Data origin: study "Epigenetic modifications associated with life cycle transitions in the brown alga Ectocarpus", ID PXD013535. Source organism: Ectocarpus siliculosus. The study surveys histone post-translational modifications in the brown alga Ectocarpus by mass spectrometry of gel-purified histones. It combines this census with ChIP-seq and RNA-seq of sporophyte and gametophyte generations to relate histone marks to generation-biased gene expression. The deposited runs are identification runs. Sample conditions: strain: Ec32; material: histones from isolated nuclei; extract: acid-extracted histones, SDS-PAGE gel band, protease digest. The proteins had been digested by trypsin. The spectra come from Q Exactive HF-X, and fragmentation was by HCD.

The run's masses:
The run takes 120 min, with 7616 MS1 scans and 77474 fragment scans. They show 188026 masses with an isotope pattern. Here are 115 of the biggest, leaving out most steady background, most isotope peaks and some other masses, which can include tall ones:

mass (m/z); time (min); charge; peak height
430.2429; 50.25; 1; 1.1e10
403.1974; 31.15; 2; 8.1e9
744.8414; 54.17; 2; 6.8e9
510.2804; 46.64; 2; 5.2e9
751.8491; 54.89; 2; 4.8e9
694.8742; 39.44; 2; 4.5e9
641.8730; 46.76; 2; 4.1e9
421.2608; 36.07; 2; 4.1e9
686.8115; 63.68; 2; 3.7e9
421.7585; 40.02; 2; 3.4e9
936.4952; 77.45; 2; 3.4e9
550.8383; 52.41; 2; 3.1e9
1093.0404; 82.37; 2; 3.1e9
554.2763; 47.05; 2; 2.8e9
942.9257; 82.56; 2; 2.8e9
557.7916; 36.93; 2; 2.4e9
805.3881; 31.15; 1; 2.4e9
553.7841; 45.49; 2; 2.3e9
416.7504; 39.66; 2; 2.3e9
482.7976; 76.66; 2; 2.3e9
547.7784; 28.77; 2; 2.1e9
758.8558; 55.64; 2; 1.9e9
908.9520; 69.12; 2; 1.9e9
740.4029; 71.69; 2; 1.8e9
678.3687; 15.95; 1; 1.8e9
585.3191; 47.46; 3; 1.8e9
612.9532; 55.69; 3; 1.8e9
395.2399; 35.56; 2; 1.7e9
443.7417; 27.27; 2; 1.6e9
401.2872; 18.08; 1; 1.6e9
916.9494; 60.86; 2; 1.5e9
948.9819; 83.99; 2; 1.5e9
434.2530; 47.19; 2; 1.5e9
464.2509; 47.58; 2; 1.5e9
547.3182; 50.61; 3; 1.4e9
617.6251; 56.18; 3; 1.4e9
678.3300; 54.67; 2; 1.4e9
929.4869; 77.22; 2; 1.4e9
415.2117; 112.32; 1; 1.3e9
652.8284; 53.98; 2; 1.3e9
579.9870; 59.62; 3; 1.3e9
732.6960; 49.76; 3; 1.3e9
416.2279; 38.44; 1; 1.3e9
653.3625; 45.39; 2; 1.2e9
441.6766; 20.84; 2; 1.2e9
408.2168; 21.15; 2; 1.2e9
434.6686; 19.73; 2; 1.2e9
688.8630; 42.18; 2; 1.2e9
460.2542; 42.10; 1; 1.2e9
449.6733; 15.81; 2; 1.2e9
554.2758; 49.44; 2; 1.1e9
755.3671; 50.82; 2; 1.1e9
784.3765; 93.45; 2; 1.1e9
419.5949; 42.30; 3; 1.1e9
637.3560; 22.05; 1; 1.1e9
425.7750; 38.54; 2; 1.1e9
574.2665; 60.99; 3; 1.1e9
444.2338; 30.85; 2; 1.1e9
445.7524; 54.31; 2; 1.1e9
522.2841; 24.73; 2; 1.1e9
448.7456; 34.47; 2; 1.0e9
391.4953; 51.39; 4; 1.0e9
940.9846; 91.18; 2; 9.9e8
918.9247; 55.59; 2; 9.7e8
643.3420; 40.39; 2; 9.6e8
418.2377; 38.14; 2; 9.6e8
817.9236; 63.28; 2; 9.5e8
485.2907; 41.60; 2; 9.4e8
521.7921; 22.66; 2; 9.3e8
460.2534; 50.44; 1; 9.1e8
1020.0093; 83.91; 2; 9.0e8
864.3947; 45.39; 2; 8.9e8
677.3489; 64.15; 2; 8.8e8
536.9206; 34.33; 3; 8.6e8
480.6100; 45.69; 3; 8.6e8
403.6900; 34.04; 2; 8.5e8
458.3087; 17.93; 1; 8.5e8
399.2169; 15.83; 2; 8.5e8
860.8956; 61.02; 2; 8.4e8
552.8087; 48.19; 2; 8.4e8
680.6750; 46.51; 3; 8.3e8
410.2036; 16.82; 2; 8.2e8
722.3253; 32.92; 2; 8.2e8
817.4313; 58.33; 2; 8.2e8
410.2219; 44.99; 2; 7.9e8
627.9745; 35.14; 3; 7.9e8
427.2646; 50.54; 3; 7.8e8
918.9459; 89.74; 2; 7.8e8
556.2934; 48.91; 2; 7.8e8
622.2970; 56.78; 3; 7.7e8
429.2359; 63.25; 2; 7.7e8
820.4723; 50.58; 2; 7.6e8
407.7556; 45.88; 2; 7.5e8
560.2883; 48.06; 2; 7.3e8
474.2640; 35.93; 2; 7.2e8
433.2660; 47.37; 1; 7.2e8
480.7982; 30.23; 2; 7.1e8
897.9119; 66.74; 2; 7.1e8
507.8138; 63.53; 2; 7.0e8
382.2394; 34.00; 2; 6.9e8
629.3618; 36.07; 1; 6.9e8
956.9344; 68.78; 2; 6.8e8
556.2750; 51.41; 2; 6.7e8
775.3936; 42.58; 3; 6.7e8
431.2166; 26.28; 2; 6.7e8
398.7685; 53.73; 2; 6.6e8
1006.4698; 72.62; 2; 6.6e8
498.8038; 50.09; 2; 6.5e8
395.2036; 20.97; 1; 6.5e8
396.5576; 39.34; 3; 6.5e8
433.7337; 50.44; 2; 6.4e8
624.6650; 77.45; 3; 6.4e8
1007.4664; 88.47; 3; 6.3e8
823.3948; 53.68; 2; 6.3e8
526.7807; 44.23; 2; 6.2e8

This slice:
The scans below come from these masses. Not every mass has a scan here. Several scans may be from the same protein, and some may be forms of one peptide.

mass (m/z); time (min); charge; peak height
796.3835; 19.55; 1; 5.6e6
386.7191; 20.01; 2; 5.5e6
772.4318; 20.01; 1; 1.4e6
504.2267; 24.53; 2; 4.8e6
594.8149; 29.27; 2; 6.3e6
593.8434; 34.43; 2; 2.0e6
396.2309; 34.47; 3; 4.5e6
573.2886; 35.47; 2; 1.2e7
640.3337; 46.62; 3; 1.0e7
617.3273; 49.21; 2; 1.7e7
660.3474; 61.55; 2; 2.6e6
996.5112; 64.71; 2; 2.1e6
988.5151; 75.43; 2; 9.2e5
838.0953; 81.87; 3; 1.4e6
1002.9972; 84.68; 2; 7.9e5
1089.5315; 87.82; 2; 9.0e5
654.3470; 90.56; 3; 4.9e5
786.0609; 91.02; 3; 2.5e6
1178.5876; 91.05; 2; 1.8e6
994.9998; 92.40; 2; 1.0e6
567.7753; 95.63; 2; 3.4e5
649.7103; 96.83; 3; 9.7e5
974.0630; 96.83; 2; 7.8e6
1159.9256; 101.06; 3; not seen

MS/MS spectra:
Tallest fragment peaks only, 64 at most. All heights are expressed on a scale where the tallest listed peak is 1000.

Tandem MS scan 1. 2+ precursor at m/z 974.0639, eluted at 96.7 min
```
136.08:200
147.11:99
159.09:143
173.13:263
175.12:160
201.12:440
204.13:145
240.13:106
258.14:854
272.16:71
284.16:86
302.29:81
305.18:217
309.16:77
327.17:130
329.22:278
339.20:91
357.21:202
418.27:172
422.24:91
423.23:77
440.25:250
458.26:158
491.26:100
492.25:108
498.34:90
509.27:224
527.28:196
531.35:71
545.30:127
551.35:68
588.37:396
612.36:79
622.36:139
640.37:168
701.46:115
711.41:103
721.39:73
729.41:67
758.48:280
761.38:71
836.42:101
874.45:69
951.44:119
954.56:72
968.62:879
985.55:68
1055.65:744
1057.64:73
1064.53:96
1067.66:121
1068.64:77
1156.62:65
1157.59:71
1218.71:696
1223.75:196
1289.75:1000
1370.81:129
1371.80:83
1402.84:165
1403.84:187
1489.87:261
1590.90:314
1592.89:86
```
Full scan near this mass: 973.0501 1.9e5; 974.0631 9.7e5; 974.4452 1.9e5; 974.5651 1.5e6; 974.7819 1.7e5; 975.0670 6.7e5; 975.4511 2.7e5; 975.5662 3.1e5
Annotation: y1 +K = 147.11, y2 +G = 204.13, y3 +T = 305.18, y4 +L = 418.27, y5 +L = 531.35, y6 +G = 588.37, y7 +L = 701.46, y8 +G = 758.48, y10 +PL = 968.62, y11 +S = 1055.65, y12 +Y = 1218.71, y13 +A = 1289.75, y14 +I = 1402.84, y15 +S = 1489.87, y16 +T = 1590.90, b2 +SL = 201.12, b3 +G = 258.14, b4 +V = 357.21, b5 +T = 458.26, b6 +S = 545.30, b8 +IA = 729.41, b3-H2O = 240.13, b4-H2O = 339.20, b5-H2O = 440.25, b6-H2O = 527.28, b7-H2O = 640.37, a2 = 173.13, a4 = 329.22, int. SIA = 272.16, int. PLGLGL = 551.35, immonium Y = 136.08, y14 iso1 = 1403.84
Top candidate: SLGVTSIAYSPLGLGLLTGK (secure)
Protein: NADP-dependent oxidoreductase domain-containing protein (Esi_0314_0014, D8LL18)

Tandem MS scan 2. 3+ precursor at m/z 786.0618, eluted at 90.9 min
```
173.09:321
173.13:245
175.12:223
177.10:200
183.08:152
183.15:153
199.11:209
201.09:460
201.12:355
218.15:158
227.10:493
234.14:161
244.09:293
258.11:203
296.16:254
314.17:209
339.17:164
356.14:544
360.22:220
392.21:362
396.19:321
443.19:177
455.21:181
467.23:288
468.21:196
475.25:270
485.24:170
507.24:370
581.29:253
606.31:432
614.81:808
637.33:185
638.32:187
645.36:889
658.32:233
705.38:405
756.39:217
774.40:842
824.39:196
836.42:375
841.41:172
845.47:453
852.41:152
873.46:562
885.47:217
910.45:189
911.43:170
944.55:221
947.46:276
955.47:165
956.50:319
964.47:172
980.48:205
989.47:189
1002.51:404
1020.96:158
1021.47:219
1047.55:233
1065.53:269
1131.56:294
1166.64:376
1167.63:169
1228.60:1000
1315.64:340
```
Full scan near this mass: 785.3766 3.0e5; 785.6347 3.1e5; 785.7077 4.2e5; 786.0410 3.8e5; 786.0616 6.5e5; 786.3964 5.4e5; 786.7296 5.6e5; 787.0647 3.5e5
Annotation: y2 +AK = 218.15, y4 +AA = 360.22, y5 +D = 475.25, y7 +GL = 645.36, y8 +E = 774.40, y9 +V = 873.46, y10 +E = 1002.51, y11 +E = 1131.56, y12 +P = 1228.60, y12 2+ = 614.81, y13 +S = 1315.64, y13 2+ = 658.32, b2 +EN = 244.09, b5 +LGA = 485.24, b8 +LGW = 841.41, y2-NH3 = 201.12, y7-H2O 2+ = 314.17, y8-H2O = 756.39, b3-H2O = 339.17, b4-H2O = 396.19, b5-H2O = 467.23, b5-NH3 = 468.21, b6-NH3 = 581.29, b7-H2O = 637.33, b7-NH3 = 638.32, b8-NH3 = 824.39, b9-H2O = 910.45, b9-NH3 = 911.43, int. PE-CO = 199.11, int. PE = 227.10, int. DAA = 258.11, int. PEE = 356.14, int. PEEV = 455.21
Top candidate: ENLGALGWSLSPEEVEGLDAAAK (secure)
Protein: NADP-dependent oxidoreductase domain-containing protein (Esi_0314_0014, D8LL18)
Another precursor seems to contribute: EALM[+15.9949]TTVHAM[+15.9949]TATQMVVDGTSK/3 at m/z 785.37, with b2 = 201.09, y2 = 234.14, y4 = 392.21, y5 = 507.24, y6 = 606.31, y7 = 705.38, y8 = 836.42, y10 = 1065.53

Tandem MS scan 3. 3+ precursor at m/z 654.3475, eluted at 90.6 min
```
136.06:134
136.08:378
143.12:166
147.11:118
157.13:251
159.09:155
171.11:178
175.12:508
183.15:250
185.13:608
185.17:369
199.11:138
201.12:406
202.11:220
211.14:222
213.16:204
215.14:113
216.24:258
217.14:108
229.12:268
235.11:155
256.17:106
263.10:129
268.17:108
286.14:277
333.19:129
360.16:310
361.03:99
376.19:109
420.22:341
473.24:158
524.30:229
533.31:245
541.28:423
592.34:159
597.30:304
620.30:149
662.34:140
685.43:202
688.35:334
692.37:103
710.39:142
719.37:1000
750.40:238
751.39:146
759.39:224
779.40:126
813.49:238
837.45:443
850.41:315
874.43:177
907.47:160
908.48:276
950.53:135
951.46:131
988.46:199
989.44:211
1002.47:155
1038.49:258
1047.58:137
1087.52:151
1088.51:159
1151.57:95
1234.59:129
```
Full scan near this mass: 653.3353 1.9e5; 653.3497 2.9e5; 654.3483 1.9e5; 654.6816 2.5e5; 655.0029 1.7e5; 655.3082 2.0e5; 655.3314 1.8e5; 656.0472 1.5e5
Annotation: y1 +R = 175.12, y3 +SA = 333.19, y4 +S = 420.22, y5 +I = 533.31, y6 +E = 662.34, y7 +G = 719.37, y8 +M = 850.41, y9 +T = 951.46, y10 +S = 1038.49, y11 +L = 1151.57, y17 2+ = 874.43, b2 +VL = 213.16, b5-H2O = 524.30, a2 = 185.17, int. GPL = 268.17, int. PTMGPL = 597.30
Top candidate: VLPTMGPLLSTMGEISSAR at M+1 (secure)
Protein: NADP-dependent oxidoreductase domain-containing protein (Esi_0314_0014, D8LL18)

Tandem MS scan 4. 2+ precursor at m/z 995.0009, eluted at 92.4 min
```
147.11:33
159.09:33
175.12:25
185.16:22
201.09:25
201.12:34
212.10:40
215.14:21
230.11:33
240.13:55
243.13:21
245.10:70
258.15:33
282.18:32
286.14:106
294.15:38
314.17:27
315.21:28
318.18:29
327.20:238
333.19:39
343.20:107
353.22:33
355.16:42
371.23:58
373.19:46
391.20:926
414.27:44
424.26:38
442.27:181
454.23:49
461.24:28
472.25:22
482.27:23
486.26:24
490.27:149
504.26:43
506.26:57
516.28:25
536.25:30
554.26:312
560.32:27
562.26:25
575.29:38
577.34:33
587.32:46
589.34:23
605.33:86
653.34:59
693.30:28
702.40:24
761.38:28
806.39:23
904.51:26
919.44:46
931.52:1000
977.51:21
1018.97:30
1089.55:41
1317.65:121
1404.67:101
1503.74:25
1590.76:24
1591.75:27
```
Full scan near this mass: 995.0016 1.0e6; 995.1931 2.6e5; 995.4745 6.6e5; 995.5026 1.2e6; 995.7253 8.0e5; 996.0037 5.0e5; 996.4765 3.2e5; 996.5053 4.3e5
Annotation: y1 +K = 147.11, y3 +GN = 318.18, y4 +W = 504.26, y5 +A = 575.29, y6 +W = 761.38, y8 +GT = 919.44, y10 +GL = 1089.55, y12 +PM = 1317.65, y13 +S = 1404.67, y14 +V = 1503.74, b3 +LGD = 286.14, b5 +LS = 486.26, a3 = 258.15, immonium W = 159.09
Top candidate: LGDLSVSPMGLGTWAWGNK (probable)
Protein: NADP-dependent oxidoreductase domain-containing protein (Esi_0314_0014, D8LL18)

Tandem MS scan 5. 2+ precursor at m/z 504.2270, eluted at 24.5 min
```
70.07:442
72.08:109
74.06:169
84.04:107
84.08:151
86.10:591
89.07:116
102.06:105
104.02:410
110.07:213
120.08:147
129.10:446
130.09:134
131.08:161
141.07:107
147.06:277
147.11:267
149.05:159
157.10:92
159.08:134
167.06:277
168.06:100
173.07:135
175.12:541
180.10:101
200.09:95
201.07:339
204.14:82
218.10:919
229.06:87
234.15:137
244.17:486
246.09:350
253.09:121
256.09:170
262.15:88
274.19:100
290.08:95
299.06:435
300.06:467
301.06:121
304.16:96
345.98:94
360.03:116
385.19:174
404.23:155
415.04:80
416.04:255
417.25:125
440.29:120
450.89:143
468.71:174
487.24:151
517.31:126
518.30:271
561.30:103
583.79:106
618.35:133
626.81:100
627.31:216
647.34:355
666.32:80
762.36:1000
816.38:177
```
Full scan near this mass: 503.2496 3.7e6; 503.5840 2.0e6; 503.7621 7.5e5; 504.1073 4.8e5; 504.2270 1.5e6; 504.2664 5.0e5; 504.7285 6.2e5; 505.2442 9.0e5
Annotation: y1 +R = 175.12, y2 +E = 304.16, y3 +L = 417.25, y4 +T = 518.30, y5 +E = 647.34, y6 +D = 762.36, y7 2+ +C[+71.0371] = 468.71, b2 +AC[+71.0371] = 246.09, a2 = 218.10, immonium T = 74.06, immonium E-H2O = 84.04, immonium L/I = 86.10, immonium E = 102.06
Top candidate: AC[+71.0371]DETLER (probable)
Protein: NADP-dependent oxidoreductase domain-containing protein (Esi_0314_0014, D8LL18)

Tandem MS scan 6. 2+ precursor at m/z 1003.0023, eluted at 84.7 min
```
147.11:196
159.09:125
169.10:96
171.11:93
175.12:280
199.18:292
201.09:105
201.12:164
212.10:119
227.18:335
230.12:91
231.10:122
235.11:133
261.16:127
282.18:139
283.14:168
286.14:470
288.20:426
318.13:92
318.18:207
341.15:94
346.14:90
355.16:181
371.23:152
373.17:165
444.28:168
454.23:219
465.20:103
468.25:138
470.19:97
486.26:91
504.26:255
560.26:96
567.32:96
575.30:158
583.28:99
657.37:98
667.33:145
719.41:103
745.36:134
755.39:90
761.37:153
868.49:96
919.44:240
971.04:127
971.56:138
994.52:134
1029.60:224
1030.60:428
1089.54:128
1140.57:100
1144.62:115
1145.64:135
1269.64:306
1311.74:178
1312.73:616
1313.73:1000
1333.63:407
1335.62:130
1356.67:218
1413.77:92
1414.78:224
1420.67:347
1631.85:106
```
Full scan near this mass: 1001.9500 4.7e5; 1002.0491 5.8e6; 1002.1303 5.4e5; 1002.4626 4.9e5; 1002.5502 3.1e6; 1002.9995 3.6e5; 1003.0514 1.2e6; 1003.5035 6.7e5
Compared with scan 4, this peptide measures about 16.00 Da heavier. The peaks in common include scan 4's b5, y1, y3, y4, y5, y6, y8 and y10. Moved by the same mass: that scan's y12 to 1333.63, y13 to 1420.67.
Annotation: y1 +K = 147.11, y2 +N = 261.16, y3 +G = 318.18, y4 +W = 504.26, y5 +A = 575.30, y6 +W = 761.37, y8 +GT = 919.44, y10 +GL = 1089.54, y12 +PM[+15.9949] = 1333.63, y12 2+ = 667.33, y13 +S = 1420.67, b2 +LG = 171.11, b3 +D = 286.14, b5 +LS = 486.26, y12-CH4SO = 1269.64, y13-CH4SO = 1356.67, b5-H2O = 468.25, b6-H2O = 567.32, int. GDLS = 373.17, immonium W = 159.09
Top candidate: LGDLSVSPM[+15.9949]GLGTWAWGNK (probable)
Protein: NADP-dependent oxidoreductase domain-containing protein (Esi_0314_0014, D8LL18)

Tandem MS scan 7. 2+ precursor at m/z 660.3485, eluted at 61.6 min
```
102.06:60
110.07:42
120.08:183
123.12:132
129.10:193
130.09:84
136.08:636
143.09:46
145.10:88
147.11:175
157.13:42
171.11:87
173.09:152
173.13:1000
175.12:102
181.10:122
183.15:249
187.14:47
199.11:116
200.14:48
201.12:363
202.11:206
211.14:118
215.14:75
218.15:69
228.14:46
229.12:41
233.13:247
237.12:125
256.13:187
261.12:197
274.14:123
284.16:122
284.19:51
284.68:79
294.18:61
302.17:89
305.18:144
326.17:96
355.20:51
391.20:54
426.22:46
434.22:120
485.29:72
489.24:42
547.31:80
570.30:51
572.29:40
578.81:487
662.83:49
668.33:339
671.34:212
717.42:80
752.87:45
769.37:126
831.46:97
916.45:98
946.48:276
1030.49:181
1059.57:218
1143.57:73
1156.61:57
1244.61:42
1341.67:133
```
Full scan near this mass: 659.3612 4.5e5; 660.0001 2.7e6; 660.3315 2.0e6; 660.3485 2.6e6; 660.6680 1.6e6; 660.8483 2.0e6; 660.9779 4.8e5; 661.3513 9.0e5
Annotation: y1 +K = 147.11, y2 +A = 218.15, y3 +S = 305.18, y4 +E = 434.22, y5 +L = 547.31, y7 +GL = 717.42, y8 +N = 831.46, y9 +D = 946.48, y10 +L = 1059.57, y11 2+ +P = 578.81, b2 +YP = 261.12, b4 +LD = 489.24, y1-H2O = 129.10, y1-NH3 = 130.09, y2-H2O = 200.14, y2-NH3 = 201.12, y11-NH3 2+ = 570.30, a2 = 233.13, int. PLD = 326.17, immonium E = 102.06, immonium Y = 136.08
Top candidate: YPLDNGLLESAK (secure)
Protein: NADP-dependent oxidoreductase domain-containing protein (Esi_0314_0014, D8LL18)
Another precursor seems to contribute: SITATYPTLNFTPHQMR/3 at m/z 660.00, with y1 = 175.12, b3 = 302.17, y5 = 668.33, y6 = 769.37, y7 = 916.45, y8 = 1030.49, y9 = 1143.57, y10 = 1244.61, y11 = 1341.67

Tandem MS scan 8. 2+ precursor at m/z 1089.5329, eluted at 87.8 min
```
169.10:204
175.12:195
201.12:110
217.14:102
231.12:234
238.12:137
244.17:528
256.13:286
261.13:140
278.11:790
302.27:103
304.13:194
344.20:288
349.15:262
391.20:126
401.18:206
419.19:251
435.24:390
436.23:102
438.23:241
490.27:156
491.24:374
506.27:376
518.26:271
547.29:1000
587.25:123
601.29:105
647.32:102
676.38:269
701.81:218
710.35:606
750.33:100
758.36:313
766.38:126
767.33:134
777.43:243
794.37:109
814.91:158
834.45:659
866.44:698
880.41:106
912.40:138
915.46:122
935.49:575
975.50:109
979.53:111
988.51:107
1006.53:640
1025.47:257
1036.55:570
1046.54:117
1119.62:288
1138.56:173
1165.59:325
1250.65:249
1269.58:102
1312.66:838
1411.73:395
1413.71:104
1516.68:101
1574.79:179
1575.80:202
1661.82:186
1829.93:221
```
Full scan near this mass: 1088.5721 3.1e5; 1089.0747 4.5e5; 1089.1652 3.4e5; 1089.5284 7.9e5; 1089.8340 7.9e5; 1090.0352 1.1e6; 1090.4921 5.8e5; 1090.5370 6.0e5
Annotation: no ion series assigned
Top candidate: not identified

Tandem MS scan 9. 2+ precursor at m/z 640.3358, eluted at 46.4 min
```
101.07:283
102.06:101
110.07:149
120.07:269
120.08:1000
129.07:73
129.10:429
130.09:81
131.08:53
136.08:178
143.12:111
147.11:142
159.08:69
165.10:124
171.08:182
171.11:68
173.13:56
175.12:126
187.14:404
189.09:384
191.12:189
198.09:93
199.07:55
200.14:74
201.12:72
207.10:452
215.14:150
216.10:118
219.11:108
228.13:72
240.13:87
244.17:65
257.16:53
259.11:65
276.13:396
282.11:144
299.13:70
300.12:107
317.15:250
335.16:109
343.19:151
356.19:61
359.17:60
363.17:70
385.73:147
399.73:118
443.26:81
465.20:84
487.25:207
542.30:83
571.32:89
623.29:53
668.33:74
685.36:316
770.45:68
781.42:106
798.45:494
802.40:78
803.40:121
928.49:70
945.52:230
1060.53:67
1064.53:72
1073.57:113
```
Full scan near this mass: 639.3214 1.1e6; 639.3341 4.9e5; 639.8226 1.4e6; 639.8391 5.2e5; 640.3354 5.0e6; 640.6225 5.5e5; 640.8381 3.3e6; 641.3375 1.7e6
Annotation: y1 +T = 120.07, y2 +S = 207.10, y3 +Q = 335.16, b2 +KQ = 257.16, b4 +SV = 443.26, b5 +Q = 571.32, b6 +N = 685.36, b6 2+ = 343.19, b7 +I = 798.45, b7 2+ = 399.73, b8 +F = 945.52, b9 +Q = 1073.57, y1-H2O = 102.06, y2-H2O = 189.09, y3-H2O = 317.15, y4-NH3 = 465.20, b2-NH3 = 240.13, b6-NH3 = 668.33, b7-NH3 = 781.42, b8-NH3 = 928.49, int. QS-H2O = 198.09, int. VQ-CO = 200.14, int. QS = 216.10, int. VQ = 228.13, int. FQ = 276.13, int. QNI = 356.19, int. FQS = 363.17, immonium Q = 101.07, immonium F = 120.08
Top candidate: KQSVQNIFQST (secure)
Protein: NADP-dependent oxidoreductase domain-containing protein (Esi_0314_0014, D8LL18)

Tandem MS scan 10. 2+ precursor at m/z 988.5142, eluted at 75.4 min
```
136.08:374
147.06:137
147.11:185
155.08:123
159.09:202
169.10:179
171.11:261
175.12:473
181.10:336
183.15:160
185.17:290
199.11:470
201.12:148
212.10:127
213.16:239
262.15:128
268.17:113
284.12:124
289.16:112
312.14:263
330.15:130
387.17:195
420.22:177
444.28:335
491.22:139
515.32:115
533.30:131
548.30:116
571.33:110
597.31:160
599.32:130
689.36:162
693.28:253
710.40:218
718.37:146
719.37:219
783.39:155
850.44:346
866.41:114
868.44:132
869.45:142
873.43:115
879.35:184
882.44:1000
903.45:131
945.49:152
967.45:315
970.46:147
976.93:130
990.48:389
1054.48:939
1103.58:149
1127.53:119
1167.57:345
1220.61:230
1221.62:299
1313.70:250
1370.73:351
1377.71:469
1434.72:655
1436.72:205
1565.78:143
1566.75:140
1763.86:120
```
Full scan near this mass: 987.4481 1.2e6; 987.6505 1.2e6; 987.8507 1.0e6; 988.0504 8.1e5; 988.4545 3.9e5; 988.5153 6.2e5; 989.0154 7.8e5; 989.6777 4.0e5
Annotation: y1 +R = 175.12, y4 +SSA = 420.22, y5 +I = 533.30, y7 +GE = 719.37, y8 +M[+15.9949] = 866.41, y9 +T = 967.45, y10 +S = 1054.48, y11 +L = 1167.57, y13 +PL = 1377.71, y13 2+ = 689.36, y14 +G = 1434.72, y15 +M = 1565.78, y15 2+ = 783.39, y17 +PT = 1763.86, y17 2+ = 882.44, b2 +VL = 213.16, b6 = 599.32, y9-CH4SO = 903.45, y10-CH4SO = 990.48, y13-CH4SO = 1313.70, y14-CH4SO = 1370.73, y17-CH4SO 2+ = 850.44, y17-H2O 2+ = 873.43, a2 = 185.17, a6 = 571.33, int. GP = 155.08, int. PT-CO = 171.11, int. PT-H2O = 181.10, int. PT = 199.11, int. LS = 201.12, int. GPL = 268.17, int. PTM-H2O = 312.14, int. PTM = 330.15, int. PTMG = 387.17
Top candidate: VLPTMGPLLSTM[+15.9949]GEISSAR (secure)
Protein: NADP-dependent oxidoreductase domain-containing protein (Esi_0314_0014, D8LL18)

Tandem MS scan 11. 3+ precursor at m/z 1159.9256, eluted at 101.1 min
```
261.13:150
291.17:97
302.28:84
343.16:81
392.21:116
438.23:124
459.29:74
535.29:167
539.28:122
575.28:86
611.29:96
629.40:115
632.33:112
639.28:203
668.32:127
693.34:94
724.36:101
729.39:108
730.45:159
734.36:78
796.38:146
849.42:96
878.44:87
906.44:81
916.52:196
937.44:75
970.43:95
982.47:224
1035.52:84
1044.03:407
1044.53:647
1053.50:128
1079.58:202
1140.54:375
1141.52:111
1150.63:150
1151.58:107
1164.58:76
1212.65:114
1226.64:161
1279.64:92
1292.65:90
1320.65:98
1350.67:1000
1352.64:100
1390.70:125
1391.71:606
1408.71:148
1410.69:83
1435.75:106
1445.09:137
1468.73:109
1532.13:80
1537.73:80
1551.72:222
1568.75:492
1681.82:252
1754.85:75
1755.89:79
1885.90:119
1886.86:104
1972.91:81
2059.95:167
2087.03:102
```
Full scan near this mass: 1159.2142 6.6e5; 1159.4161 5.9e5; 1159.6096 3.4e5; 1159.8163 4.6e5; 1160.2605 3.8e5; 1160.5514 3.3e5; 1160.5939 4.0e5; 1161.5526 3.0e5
Annotation: y4 = 459.29, y6 +GL = 629.40, y7 +T = 730.45, y8 +W = 916.52, y9 +Y = 1079.58, y10 +A = 1150.63, y12 +EE = 1408.71, y18 = 2087.03, y18 2+ = 1044.03, b4 = 343.16, b13 = 1320.65, b14 +A = 1391.71, b18 = 1755.89, b20 2+ +WQ = 1035.52, b22 2+ +EE = 1164.58, y12-H2O = 1390.70, y18 2+ iso1 = 1044.53
Top candidate: VGADSLGVGQLHWAPPLGWQEEAYWTGLAQLK (probable)
Protein: NADP-dependent oxidoreductase domain-containing protein (Esi_0314_0014, D8LL18)

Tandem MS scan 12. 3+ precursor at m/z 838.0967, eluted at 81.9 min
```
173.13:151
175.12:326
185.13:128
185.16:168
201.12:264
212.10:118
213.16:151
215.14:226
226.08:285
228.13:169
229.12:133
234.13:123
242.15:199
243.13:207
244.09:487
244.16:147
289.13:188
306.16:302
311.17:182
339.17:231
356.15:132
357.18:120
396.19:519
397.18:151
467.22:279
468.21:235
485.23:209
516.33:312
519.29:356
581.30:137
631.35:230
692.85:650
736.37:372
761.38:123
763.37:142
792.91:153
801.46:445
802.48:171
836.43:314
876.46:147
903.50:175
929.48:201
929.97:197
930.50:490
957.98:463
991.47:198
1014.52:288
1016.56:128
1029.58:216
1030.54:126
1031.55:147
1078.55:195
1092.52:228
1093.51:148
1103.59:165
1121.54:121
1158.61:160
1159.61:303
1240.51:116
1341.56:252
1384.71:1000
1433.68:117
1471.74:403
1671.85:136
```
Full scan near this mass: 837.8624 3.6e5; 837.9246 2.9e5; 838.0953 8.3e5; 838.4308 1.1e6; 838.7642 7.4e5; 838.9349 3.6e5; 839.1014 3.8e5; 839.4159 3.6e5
Compared with scan 2, this peptide measures about 156.10 Da heavier. Recurring here: scan 2's b2 and b5. Moved by the same mass: that scan's y4 to 516.33 (y5 here), y5 to 631.35 (y6 here), y7 to 801.46 (y8 here), y8 to 930.50 (y9 here), y9 to 1029.58 (y10 here).
Annotation: y1 +R = 175.12, y5 = 516.33, y6 +D = 631.35, y8 +GL = 801.46, y9 +E = 930.50, y10 +V = 1029.58, y11 +E = 1158.61, y13 +PE = 1384.71, y13 2+ = 692.85, y14 +S = 1471.74, y14 2+ = 736.37, y15 2+ +L = 792.91, y16 +S = 1671.85, y16 2+ = 836.43, y18 2+ +GW = 957.98, y19 2+ +L = 1014.52, y21 2+ +GA = 1078.55, b2 +EN = 244.09, b3 +L = 357.18, b5 +GA = 485.23, b2-H2O = 226.08, b3-H2O = 339.17, b4-H2O = 396.19, b5-H2O = 467.22, b5-NH3 = 468.21, b6-NH3 = 581.30, int. SL-CO = 173.13, int. AL = 185.13, int. SL = 201.12, int. NL = 228.13, int. LGA = 242.15, int. PEE = 356.15
Top candidate: ENLGALGWSLSPEEVEGLDAAAKR (secure)
Protein: NADP-dependent oxidoreductase domain-containing protein (Esi_0314_0014, D8LL18)

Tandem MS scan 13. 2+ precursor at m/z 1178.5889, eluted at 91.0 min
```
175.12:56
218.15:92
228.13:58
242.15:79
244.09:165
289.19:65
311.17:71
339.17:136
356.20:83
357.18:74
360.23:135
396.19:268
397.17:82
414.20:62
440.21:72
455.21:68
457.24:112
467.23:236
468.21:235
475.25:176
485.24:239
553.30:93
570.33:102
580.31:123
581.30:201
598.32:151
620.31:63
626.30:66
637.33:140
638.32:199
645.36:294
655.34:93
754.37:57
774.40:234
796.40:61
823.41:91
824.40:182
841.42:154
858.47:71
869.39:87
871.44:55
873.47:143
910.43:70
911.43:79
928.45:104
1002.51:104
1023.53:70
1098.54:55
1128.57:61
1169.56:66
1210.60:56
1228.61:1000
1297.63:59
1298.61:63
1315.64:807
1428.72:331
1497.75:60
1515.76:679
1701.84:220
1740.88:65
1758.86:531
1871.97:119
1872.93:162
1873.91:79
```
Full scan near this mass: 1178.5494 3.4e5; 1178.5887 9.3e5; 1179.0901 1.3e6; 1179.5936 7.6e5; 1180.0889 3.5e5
The same neutral mass as scan 2, at another charge and at about the same time. Shared peaks include that scan's y4, y5, y7, y8, y9, y10, y12 and y13.
Annotation: y2 +AK = 218.15, y3 +A = 289.19, y4 +A = 360.23, y5 +D = 475.25, y7 +GL = 645.36, y8 +E = 774.40, y9 +V = 873.47, y10 +E = 1002.51, y12 +PE = 1228.61, y13 +S = 1315.64, y14 +L = 1428.72, y15 +S = 1515.76, y16 +W = 1701.84, y17 +G = 1758.86, b2 +EN = 244.09, b3 +L = 357.18, b4 +G = 414.20, b5 +A = 485.24, b6 +L = 598.32, b7 +G = 655.34, b8 +W = 841.42, b9 +S = 928.45, b11 +LS = 1128.57, y5-H2O = 457.24, y6-H2O = 570.33, y12-H2O = 1210.60, y13-H2O = 1297.63, y13-NH3 = 1298.61, y15-H2O = 1497.75, b3-H2O = 339.17, b4-H2O = 396.19, b4-NH3 = 397.17, b5-H2O = 467.23, b5-NH3 = 468.21, b6-H2O = 580.31, b6-NH3 = 581.30, b7-H2O = 637.33, b7-NH3 = 638.32, b8-H2O = 823.41, b8-NH3 = 824.40, b9-NH3 = 911.43, b10-H2O = 1023.53, int. NL = 228.13, int. LGA = 242.15, int. NLGA = 356.20, int. PEEV = 455.21
Top candidate: ENLGALGWSLSPEEVEGLDAAAK (secure)
Protein: NADP-dependent oxidoreductase domain-containing protein (Esi_0314_0014, D8LL18)

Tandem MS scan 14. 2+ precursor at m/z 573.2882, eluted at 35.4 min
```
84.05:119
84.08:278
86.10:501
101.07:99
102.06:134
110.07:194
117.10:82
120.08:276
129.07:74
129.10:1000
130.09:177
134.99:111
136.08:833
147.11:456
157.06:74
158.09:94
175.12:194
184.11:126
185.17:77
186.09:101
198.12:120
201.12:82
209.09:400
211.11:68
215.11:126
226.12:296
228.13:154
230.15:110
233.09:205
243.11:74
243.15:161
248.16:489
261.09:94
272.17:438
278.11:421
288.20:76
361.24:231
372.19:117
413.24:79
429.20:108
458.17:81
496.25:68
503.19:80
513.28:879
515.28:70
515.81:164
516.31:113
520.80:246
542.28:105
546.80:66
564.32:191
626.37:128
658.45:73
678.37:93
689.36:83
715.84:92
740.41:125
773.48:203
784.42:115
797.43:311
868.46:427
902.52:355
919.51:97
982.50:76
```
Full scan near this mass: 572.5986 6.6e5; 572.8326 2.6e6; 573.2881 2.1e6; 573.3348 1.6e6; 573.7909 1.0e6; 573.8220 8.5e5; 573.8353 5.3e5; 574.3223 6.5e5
Annotation: y1 +R = 175.12, y2 +P = 272.17, y5 +PSG = 513.28, y7 +NI = 740.41, y8 +G = 797.43, y9 +A = 868.46, y10 +N = 982.50, b2 +YN = 278.11, y1-NH3 = 158.09, y5-NH3 = 496.25, b2-NH3 = 261.09, b5-NH3 = 503.19, int. NAG = 243.11, immonium L/I = 86.10, immonium Y = 136.08
Top candidate: YNAGNIPSGPR (secure)
Protein: NADP-dependent oxidoreductase domain-containing protein (Esi_0314_0014, D8LL18)
Another precursor seems to contribute: NKEDLAIITK/2 at m/z 572.83, with y1 = 147.11, b2 = 243.15, y2 = 248.16, y3 = 361.24, b3 = 372.19, y6 = 658.45, y7 = 773.48, b7 = 784.42, y8 = 902.52

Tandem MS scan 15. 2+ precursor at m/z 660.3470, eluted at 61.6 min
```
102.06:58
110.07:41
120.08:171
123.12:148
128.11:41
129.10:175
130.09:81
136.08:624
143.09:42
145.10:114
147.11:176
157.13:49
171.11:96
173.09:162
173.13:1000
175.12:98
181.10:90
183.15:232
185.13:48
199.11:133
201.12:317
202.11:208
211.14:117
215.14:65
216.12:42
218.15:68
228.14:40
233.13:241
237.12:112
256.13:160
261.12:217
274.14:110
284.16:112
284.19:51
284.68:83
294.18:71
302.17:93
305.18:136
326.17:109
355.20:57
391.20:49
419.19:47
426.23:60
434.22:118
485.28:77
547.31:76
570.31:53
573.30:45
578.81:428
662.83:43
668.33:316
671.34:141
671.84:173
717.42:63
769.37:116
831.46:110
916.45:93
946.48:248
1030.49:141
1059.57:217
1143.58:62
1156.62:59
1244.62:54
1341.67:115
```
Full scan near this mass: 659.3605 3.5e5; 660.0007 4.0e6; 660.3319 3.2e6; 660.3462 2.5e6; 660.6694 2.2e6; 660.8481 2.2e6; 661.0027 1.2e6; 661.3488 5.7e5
The same precursor as scan 7 and at about the same time. Recurring here: scan 7's y3, y4, y5, y7, y8, y9, y10 and y11 2+.
Annotation: y1 +K = 147.11, y2 +A = 218.15, y3 +S = 305.18, y4 +E = 434.22, y5 +L = 547.31, y7 +GL = 717.42, y8 +N = 831.46, y9 +D = 946.48, y10 +L = 1059.57, y11 +P = 1156.62, y11 2+ = 578.81, b2 +YP = 261.12, y1-H2O = 129.10, y1-NH3 = 130.09, y2-NH3 = 201.12, a2 = 233.13, int. PLD = 326.17, immonium E = 102.06, immonium Y = 136.08
Top candidate: YPLDNGLLESAK (secure)
Protein: NADP-dependent oxidoreductase domain-containing protein (Esi_0314_0014, D8LL18)
Another precursor seems to contribute: SITATYPTLNFTPHQMR/3 at m/z 660.00, with y1 = 175.12, b3 = 302.17, y5 = 668.33, y7 = 916.45, y8 = 1030.49, y9 = 1143.58, y10 = 1244.62, y11 = 1341.67

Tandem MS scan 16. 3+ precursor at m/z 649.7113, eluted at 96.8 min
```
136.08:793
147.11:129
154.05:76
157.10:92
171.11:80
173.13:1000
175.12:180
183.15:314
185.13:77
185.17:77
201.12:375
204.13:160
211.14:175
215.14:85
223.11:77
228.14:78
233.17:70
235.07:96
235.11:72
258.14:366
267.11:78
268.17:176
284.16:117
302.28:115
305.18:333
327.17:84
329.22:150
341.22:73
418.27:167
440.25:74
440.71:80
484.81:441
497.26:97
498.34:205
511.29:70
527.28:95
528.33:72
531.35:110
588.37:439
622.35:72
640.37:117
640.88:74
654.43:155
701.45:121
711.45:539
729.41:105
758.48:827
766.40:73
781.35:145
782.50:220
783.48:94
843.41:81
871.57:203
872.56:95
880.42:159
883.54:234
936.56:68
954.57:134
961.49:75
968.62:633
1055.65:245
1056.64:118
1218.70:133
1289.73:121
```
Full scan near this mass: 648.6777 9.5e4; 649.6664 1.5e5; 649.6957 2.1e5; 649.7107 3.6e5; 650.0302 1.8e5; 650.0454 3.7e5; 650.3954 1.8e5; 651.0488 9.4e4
Same neutral mass as scan 1, in a different charge state and at about the same time. Recurring here: scan 1's y3, y4, y5, y6, y8, y10, y11 and y12.
Annotation: y1 +K = 147.11, y2 +G = 204.13, y3 +T = 305.18, y4 +L = 418.27, y5 +L = 531.35, y6 +G = 588.37, y8 +GL = 758.48, y9 +L = 871.57, y10 +P = 968.62, y10 2+ = 484.81, y11 +S = 1055.65, y11 2+ = 528.33, y12 +Y = 1218.70, b2 +SL = 201.12, b3 +G = 258.14, b8 = 729.41, b5-H2O = 440.25, b6-H2O = 527.28, b7-H2O = 640.37, b10-H2O = 961.49, a2 = 173.13, int. GV = 157.10, int. LG = 171.11, int. PL-CO = 183.15, int. IA = 185.13, int. PL = 211.14, int. LT = 215.14, int. GLG = 228.14, int. AY = 235.11, int. PLG = 268.17, int. LGLG = 341.22, immonium Y = 136.08
Top candidate: SLGVTSIAYSPLGLGLLTGK (secure)
Protein: NADP-dependent oxidoreductase domain-containing protein (Esi_0314_0014, D8LL18)

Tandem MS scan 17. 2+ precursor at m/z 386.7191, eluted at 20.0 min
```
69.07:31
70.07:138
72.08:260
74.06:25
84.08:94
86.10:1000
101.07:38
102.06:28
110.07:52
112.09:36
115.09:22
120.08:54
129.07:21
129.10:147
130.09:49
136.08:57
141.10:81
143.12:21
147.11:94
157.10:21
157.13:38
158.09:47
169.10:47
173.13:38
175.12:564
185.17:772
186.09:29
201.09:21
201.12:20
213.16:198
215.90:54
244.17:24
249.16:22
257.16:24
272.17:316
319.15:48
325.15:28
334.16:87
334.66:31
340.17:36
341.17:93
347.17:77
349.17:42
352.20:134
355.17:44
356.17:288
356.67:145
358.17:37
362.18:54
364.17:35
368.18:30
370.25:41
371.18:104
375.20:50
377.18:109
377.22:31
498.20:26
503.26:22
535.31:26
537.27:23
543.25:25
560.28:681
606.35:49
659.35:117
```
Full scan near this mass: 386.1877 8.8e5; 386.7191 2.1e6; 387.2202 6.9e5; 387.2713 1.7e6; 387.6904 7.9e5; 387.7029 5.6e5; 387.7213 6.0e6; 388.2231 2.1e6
Annotation: y1 +R = 175.12, y3 +AE = 375.20, y4 +Q = 503.26, y5 +G = 560.28, y6 +V = 659.35, b2 +IV = 213.16, y1-NH3 = 158.09, y3-NH3 = 358.17, y5-NH3 = 543.25, a2 = 185.17, int. VG-CO = 129.10, int. VG = 157.10, int. GQ = 186.09, int. AE = 201.09, immonium V = 72.08, immonium L/I = 86.10, immonium Q = 101.07, immonium E = 102.06, immonium R-NH3 = 112.09
Top candidate: IVGQAER (secure)
Protein: NADP-dependent oxidoreductase domain-containing protein (Esi_0314_0014, D8LL18)

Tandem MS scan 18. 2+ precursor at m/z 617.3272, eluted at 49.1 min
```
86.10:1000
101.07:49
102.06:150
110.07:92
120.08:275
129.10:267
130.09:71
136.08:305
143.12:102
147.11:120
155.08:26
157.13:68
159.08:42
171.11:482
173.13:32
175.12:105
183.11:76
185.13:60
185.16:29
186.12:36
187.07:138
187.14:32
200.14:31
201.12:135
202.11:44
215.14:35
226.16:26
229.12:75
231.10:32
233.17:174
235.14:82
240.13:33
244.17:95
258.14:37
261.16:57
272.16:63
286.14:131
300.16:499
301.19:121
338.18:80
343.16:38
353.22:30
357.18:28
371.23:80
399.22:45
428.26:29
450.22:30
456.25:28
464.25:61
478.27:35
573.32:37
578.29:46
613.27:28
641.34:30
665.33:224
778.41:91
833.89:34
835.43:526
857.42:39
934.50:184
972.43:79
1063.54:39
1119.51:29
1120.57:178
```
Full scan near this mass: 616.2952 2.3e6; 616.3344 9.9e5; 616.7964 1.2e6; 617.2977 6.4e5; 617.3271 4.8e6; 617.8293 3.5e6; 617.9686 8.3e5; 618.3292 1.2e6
Annotation: y1 +K = 147.11, y2 +P = 244.17, y3 +G = 301.19, y4 +Y = 464.25, y5 +N = 578.29, y6 +S = 665.33, y7 +L = 778.41, y8 +G = 835.43, y9 +V = 934.50, y10 +E = 1063.54, y11 +G = 1120.57, b2 +IG = 171.11, b3 +E = 300.16, b4 +V = 399.22, b5 +G = 456.25, y1-H2O = 129.10, y1-NH3 = 130.09, y2-H2O = 226.16, a2 = 143.12, a3 = 272.16, a4 = 371.23, int. GP = 155.08, int. GE-CO = 159.08, int. LS-CO = 173.13, int. LS-H2O = 183.11, int. GE = 187.07, int. LS = 201.12, int. EV = 229.12, int. GLS-H2O = 240.13, int. GLS = 258.14, int. GEV = 286.14, int. GEVG = 343.16, immonium L/I = 86.10, immonium E = 102.06, immonium Y = 136.08
Top candidate: IGEVGLSNYGPK (secure)
Protein: NADP-dependent oxidoreductase domain-containing protein (Esi_0314_0014, D8LL18)

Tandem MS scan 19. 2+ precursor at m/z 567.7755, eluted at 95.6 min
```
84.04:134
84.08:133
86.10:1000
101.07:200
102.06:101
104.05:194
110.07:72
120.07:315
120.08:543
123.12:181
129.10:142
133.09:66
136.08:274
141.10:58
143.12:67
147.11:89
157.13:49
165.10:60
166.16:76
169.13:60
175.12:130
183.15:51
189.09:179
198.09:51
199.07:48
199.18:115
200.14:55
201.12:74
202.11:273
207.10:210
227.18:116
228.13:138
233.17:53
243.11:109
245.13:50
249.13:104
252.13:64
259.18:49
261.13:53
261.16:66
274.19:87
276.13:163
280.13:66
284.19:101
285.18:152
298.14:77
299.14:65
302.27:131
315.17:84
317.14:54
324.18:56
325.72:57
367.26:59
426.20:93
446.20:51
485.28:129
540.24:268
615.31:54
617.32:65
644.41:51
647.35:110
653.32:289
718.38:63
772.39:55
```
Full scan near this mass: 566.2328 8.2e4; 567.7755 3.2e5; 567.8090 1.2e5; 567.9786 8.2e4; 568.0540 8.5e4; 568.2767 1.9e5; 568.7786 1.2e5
Relative to scan 9, this peptide measures about 145.12 Da lighter. Recurring here: scan 9's y1 and y2. Shifted by that mass: scan 9's b4 to 298.14 (b3 here), b5 to 426.20 (b4 here), b6 to 540.24 (b5 here), b7 to 653.32 (b6 here).
Annotation: y1 +T = 120.07, y2 +S = 207.10, b2 +[-17.0265]-QS = 199.07, b3 +V = 298.14, b4 +Q = 426.20, b5 +N = 540.24, b6 +I = 653.32, y1-H2O = 102.06, y2-H2O = 189.09, y3-H2O = 317.14, b3-H2O = 280.13, a1 = 84.04, int. VQ-CO = 200.14, int. VQ = 228.13, int. IF-CO = 233.17, int. QN = 243.11, int. IF = 261.16, int. FQ = 276.13, int. SVQ = 315.17, immonium L/I = 86.10, immonium Q = 101.07, immonium F = 120.08
Top candidate: [-17.0265]-QSVQNIFQST (secure)
Protein: NADP-dependent oxidoreductase domain-containing protein (Esi_0314_0014, D8LL18)

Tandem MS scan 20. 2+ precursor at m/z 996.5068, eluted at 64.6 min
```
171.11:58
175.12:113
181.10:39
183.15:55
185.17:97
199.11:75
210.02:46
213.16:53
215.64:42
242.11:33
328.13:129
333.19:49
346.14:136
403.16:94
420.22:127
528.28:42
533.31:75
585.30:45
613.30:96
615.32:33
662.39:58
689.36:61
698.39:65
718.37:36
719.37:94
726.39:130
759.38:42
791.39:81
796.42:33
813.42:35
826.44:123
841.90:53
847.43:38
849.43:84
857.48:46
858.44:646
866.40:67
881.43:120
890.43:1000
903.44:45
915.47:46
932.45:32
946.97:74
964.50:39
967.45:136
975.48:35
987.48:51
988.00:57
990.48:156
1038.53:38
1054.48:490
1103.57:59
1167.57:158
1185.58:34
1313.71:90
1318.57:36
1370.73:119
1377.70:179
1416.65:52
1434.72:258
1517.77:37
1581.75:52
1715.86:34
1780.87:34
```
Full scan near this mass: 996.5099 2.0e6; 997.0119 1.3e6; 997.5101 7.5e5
Against scan 10, this peptide measures about 15.99 Da heavier. The peaks in common include that scan's y7, y8, y9, y10, y11, y13, y13 2+ and y14. Shifted by that mass, divided by the ion's charge: scan 10's y15 to 1581.75, y15 2+ to 791.39, y17 2+ to 890.43.
Annotation: y1 +R = 175.12, y3 +SA = 333.19, y4 +S = 420.22, y5 +I = 533.31, y7 +GE = 719.37, y8 +M[+15.9949] = 866.40, y9 +T = 967.45, y10 +S = 1054.48, y11 +L = 1167.57, y13 +PL = 1377.70, y13 2+ = 689.36, y14 +G = 1434.72, y15 +M[+15.9949] = 1581.75, y15 2+ = 791.39, y16 2+ +T = 841.90, y17 2+ +P = 890.43, y18 2+ +L = 946.97, b2 +VL = 213.16, b6 = 615.32, y10-CH4SO = 990.48, y11-CH4SO = 1103.57, y13-CH4SO = 1313.71, y14-CH4SO = 1370.73, y15-CH4SO = 1517.77, y15-CH4SO 2+ = 759.38, y17-CH4SO = 1715.86, y17-CH4SO 2+ = 858.44, y17-H2O 2+ = 881.43, a2 = 185.17, precursor-NH3 2+ = 988.00, int. PT-CO = 171.11, int. PT-H2O = 181.10, int. PT = 199.11, int. PTM[+15.9949]-H2O = 328.13, int. PTM[+15.9949] = 346.14, int. PTM[+15.9949]G = 403.16, int. PTM[+15.9949]GPL = 613.30
Top candidate: VLPTM[+15.9949]GPLLSTM[+15.9949]GEISSAR (secure)
Protein: NADP-dependent oxidoreductase domain-containing protein (Esi_0314_0014, D8LL18)

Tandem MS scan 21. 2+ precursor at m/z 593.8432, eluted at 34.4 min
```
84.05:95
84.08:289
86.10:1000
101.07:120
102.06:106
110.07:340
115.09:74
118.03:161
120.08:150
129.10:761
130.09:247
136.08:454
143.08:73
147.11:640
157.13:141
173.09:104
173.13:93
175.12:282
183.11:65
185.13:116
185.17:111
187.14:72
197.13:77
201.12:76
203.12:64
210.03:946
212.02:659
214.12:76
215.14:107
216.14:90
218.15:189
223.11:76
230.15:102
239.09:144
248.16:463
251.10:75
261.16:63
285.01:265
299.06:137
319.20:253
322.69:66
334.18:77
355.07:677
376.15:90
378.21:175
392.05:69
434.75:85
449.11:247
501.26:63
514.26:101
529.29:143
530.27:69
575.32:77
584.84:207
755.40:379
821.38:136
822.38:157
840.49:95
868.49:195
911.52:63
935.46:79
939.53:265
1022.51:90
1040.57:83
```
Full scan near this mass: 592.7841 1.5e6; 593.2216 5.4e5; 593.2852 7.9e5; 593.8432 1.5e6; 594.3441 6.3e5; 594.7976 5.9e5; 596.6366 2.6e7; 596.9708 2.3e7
Annotation: y1 +K = 147.11, y2 +T = 248.16, y3 +A = 319.20, b4 = 514.26, b6 +LQ = 755.40, b6 2+ = 378.21, b7 +I = 868.49, b7 2+ = 434.75, b8 +A = 939.53, b9 +T = 1040.57, y1-H2O = 129.10, y1-NH3 = 130.09, y2-H2O = 230.15, a7 = 840.49, precursor-H2O 2+ = 584.84, immonium E-H2O = 84.05, immonium K-NH3 = 84.08, immonium L/I = 86.10, immonium Q = 101.07, immonium E = 102.06
Top candidate: IREDLQIATK (secure)
Protein: NADP-dependent oxidoreductase domain-containing protein (Esi_0314_0014, D8LL18)

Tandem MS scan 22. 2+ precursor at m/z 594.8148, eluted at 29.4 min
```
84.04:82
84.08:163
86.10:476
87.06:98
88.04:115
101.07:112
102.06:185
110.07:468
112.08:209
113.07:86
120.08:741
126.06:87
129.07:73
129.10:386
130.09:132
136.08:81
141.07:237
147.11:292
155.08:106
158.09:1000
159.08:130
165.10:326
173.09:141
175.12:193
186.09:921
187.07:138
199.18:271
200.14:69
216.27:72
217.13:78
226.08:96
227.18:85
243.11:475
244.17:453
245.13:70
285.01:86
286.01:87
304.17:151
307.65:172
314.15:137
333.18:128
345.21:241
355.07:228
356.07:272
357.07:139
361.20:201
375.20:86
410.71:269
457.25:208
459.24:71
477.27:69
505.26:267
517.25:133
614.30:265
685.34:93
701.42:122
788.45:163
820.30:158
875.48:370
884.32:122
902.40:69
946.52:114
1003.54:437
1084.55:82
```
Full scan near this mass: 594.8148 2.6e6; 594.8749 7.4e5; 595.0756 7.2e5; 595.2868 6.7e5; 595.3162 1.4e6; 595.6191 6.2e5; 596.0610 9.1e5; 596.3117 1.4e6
Annotation: y1 +K = 147.11, y2 +P = 244.17, y3 +T = 345.21, y7 = 701.42, y8 +S = 788.45, y9 +S = 875.48, y10 +A = 946.52, y11 +G = 1003.54, b2 +NA = 186.09, b3 +G = 243.11, b4 +A = 314.15, y1-H2O = 129.10, y1-NH3 = 130.09, b3-NH3 = 226.08, a1 = 87.06, a2 = 158.09, int. AG-CO = 101.07, int. AG = 129.07, int. AS-H2O = 141.07, int. AS = 159.08, immonium K-NH3 = 84.08, immonium L/I = 86.10
Top candidate: NAGASSSGVLTPK (secure)
Protein: NADP-dependent oxidoreductase domain-containing protein (Esi_0314_0014, D8LL18)
Another precursor seems to contribute: GGRPHPFAPPPPPAHM[+15.9949]EDDHEAPGGGGGGR/5 at m/z 594.87, with y1 = 175.12, b5 = 505.26, y7 = 517.25, y8 = 614.30, y9 = 685.34

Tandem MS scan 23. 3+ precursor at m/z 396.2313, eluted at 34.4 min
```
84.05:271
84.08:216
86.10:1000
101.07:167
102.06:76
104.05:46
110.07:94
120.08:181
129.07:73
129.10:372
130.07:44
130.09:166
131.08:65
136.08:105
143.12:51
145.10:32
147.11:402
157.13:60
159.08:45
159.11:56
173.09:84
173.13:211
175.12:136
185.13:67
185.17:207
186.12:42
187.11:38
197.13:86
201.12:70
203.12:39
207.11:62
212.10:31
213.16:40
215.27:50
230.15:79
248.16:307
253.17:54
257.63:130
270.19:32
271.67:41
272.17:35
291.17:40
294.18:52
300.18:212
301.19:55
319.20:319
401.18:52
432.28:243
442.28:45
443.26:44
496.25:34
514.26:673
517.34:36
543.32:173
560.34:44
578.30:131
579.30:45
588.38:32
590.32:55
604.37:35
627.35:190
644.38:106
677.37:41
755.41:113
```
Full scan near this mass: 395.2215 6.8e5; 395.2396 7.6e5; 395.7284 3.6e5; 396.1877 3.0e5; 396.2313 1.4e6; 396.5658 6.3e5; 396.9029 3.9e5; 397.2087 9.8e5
The same neutral mass as scan 21, in a different charge state and at about the same time. Shared peaks include scan 21's b4, b6, y1, y2 and y3.
Annotation: y1 +K = 147.11, y2 +T = 248.16, y3 +A = 319.20, y4 +I = 432.28, y5 +Q = 560.34, b2 +IR = 270.19, b4 +ED = 514.26, b4 2+ = 257.63, b5 +L = 627.35, b6 +Q = 755.41, y1-H2O = 129.10, y1-NH3 = 130.09, y2-H2O = 230.15, y3-H2O = 301.19, y5-NH3 = 543.32, y5-H2O 2+ = 271.67, b2-NH3 = 253.17, b4-H2O = 496.25, int. AT-CO = 145.10, int. IA-CO = 157.13, int. AT = 173.09, int. IA = 185.13, int. RED = 401.18, immonium E-H2O = 84.05, immonium K-NH3 = 84.08, immonium L/I = 86.10, immonium Q = 101.07, immonium E = 102.06
Top candidate: IREDLQIATK (secure)
Protein: NADP-dependent oxidoreductase domain-containing protein (Esi_0314_0014, D8LL18)

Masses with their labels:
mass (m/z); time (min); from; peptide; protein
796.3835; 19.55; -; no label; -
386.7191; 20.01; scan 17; IVGQAER; NADP-dependent oxidoreductase domain-containing protein (D8LL18)
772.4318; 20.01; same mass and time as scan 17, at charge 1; IVGQAER; NADP-dependent oxidoreductase domain-containing protein (D8LL18)
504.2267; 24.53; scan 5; AC[+71.0371]DETLER; NADP-dependent oxidoreductase domain-containing protein (D8LL18)
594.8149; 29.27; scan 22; NAGASSSGVLTPK; NADP-dependent oxidoreductase domain-containing protein (D8LL18)
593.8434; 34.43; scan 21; IREDLQIATK; NADP-dependent oxidoreductase domain-containing protein (D8LL18)
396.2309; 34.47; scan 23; IREDLQIATK; NADP-dependent oxidoreductase domain-containing protein (D8LL18)
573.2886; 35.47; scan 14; YNAGNIPSGPR; NADP-dependent oxidoreductase domain-containing protein (D8LL18)
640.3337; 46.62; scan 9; KQSVQNIFQST; NADP-dependent oxidoreductase domain-containing protein (D8LL18)
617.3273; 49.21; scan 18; IGEVGLSNYGPK; NADP-dependent oxidoreductase domain-containing protein (D8LL18)
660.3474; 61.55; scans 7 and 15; YPLDNGLLESAK; NADP-dependent oxidoreductase domain-containing protein (D8LL18)
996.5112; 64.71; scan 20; VLPTM[+15.9949]GPLLSTM[+15.9949]GEISSAR; NADP-dependent oxidoreductase domain-containing protein (D8LL18)
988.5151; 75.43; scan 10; VLPTMGPLLSTM[+15.9949]GEISSAR; NADP-dependent oxidoreductase domain-containing protein (D8LL18)
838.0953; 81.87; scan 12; ENLGALGWSLSPEEVEGLDAAAKR; NADP-dependent oxidoreductase domain-containing protein (D8LL18)
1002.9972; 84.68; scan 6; LGDLSVSPM[+15.9949]GLGTWAWGNK; NADP-dependent oxidoreductase domain-containing protein (D8LL18)
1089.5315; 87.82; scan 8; no label; -
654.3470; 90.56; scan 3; VLPTMGPLLSTMGEISSAR at M+1; NADP-dependent oxidoreductase domain-containing protein (D8LL18)
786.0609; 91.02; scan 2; ENLGALGWSLSPEEVEGLDAAAK; NADP-dependent oxidoreductase domain-containing protein (D8LL18)
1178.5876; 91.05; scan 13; ENLGALGWSLSPEEVEGLDAAAK; NADP-dependent oxidoreductase domain-containing protein (D8LL18)
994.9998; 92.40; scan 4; LGDLSVSPMGLGTWAWGNK; NADP-dependent oxidoreductase domain-containing protein (D8LL18)
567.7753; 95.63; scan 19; [-17.0265]-QSVQNIFQST; NADP-dependent oxidoreductase domain-containing protein (D8LL18)
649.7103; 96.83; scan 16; SLGVTSIAYSPLGLGLLTGK; NADP-dependent oxidoreductase domain-containing protein (D8LL18)
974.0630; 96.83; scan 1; SLGVTSIAYSPLGLGLLTGK; NADP-dependent oxidoreductase domain-containing protein (D8LL18)
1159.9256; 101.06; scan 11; VGADSLGVGQLHWAPPLGWQEEAYWTGLAQLK; NADP-dependent oxidoreductase domain-containing protein (D8LL18)

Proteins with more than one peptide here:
- Scans 1, 2, 3, 4, 5, 6, 7, 9, 10, 11, 12, 13, 14, 15, 16, 17, 18, 19, 20, 21, 22 and 23: 15 peptides of NADP-dependent oxidoreductase domain-containing protein (Esi_0314_0014, D8LL18). These scans cover residues 15-27, 32-50, 89-95, 110-119, 135-174, 179-190, 219-261, 268-286, 317-340 and 343-353 of its 353 residues.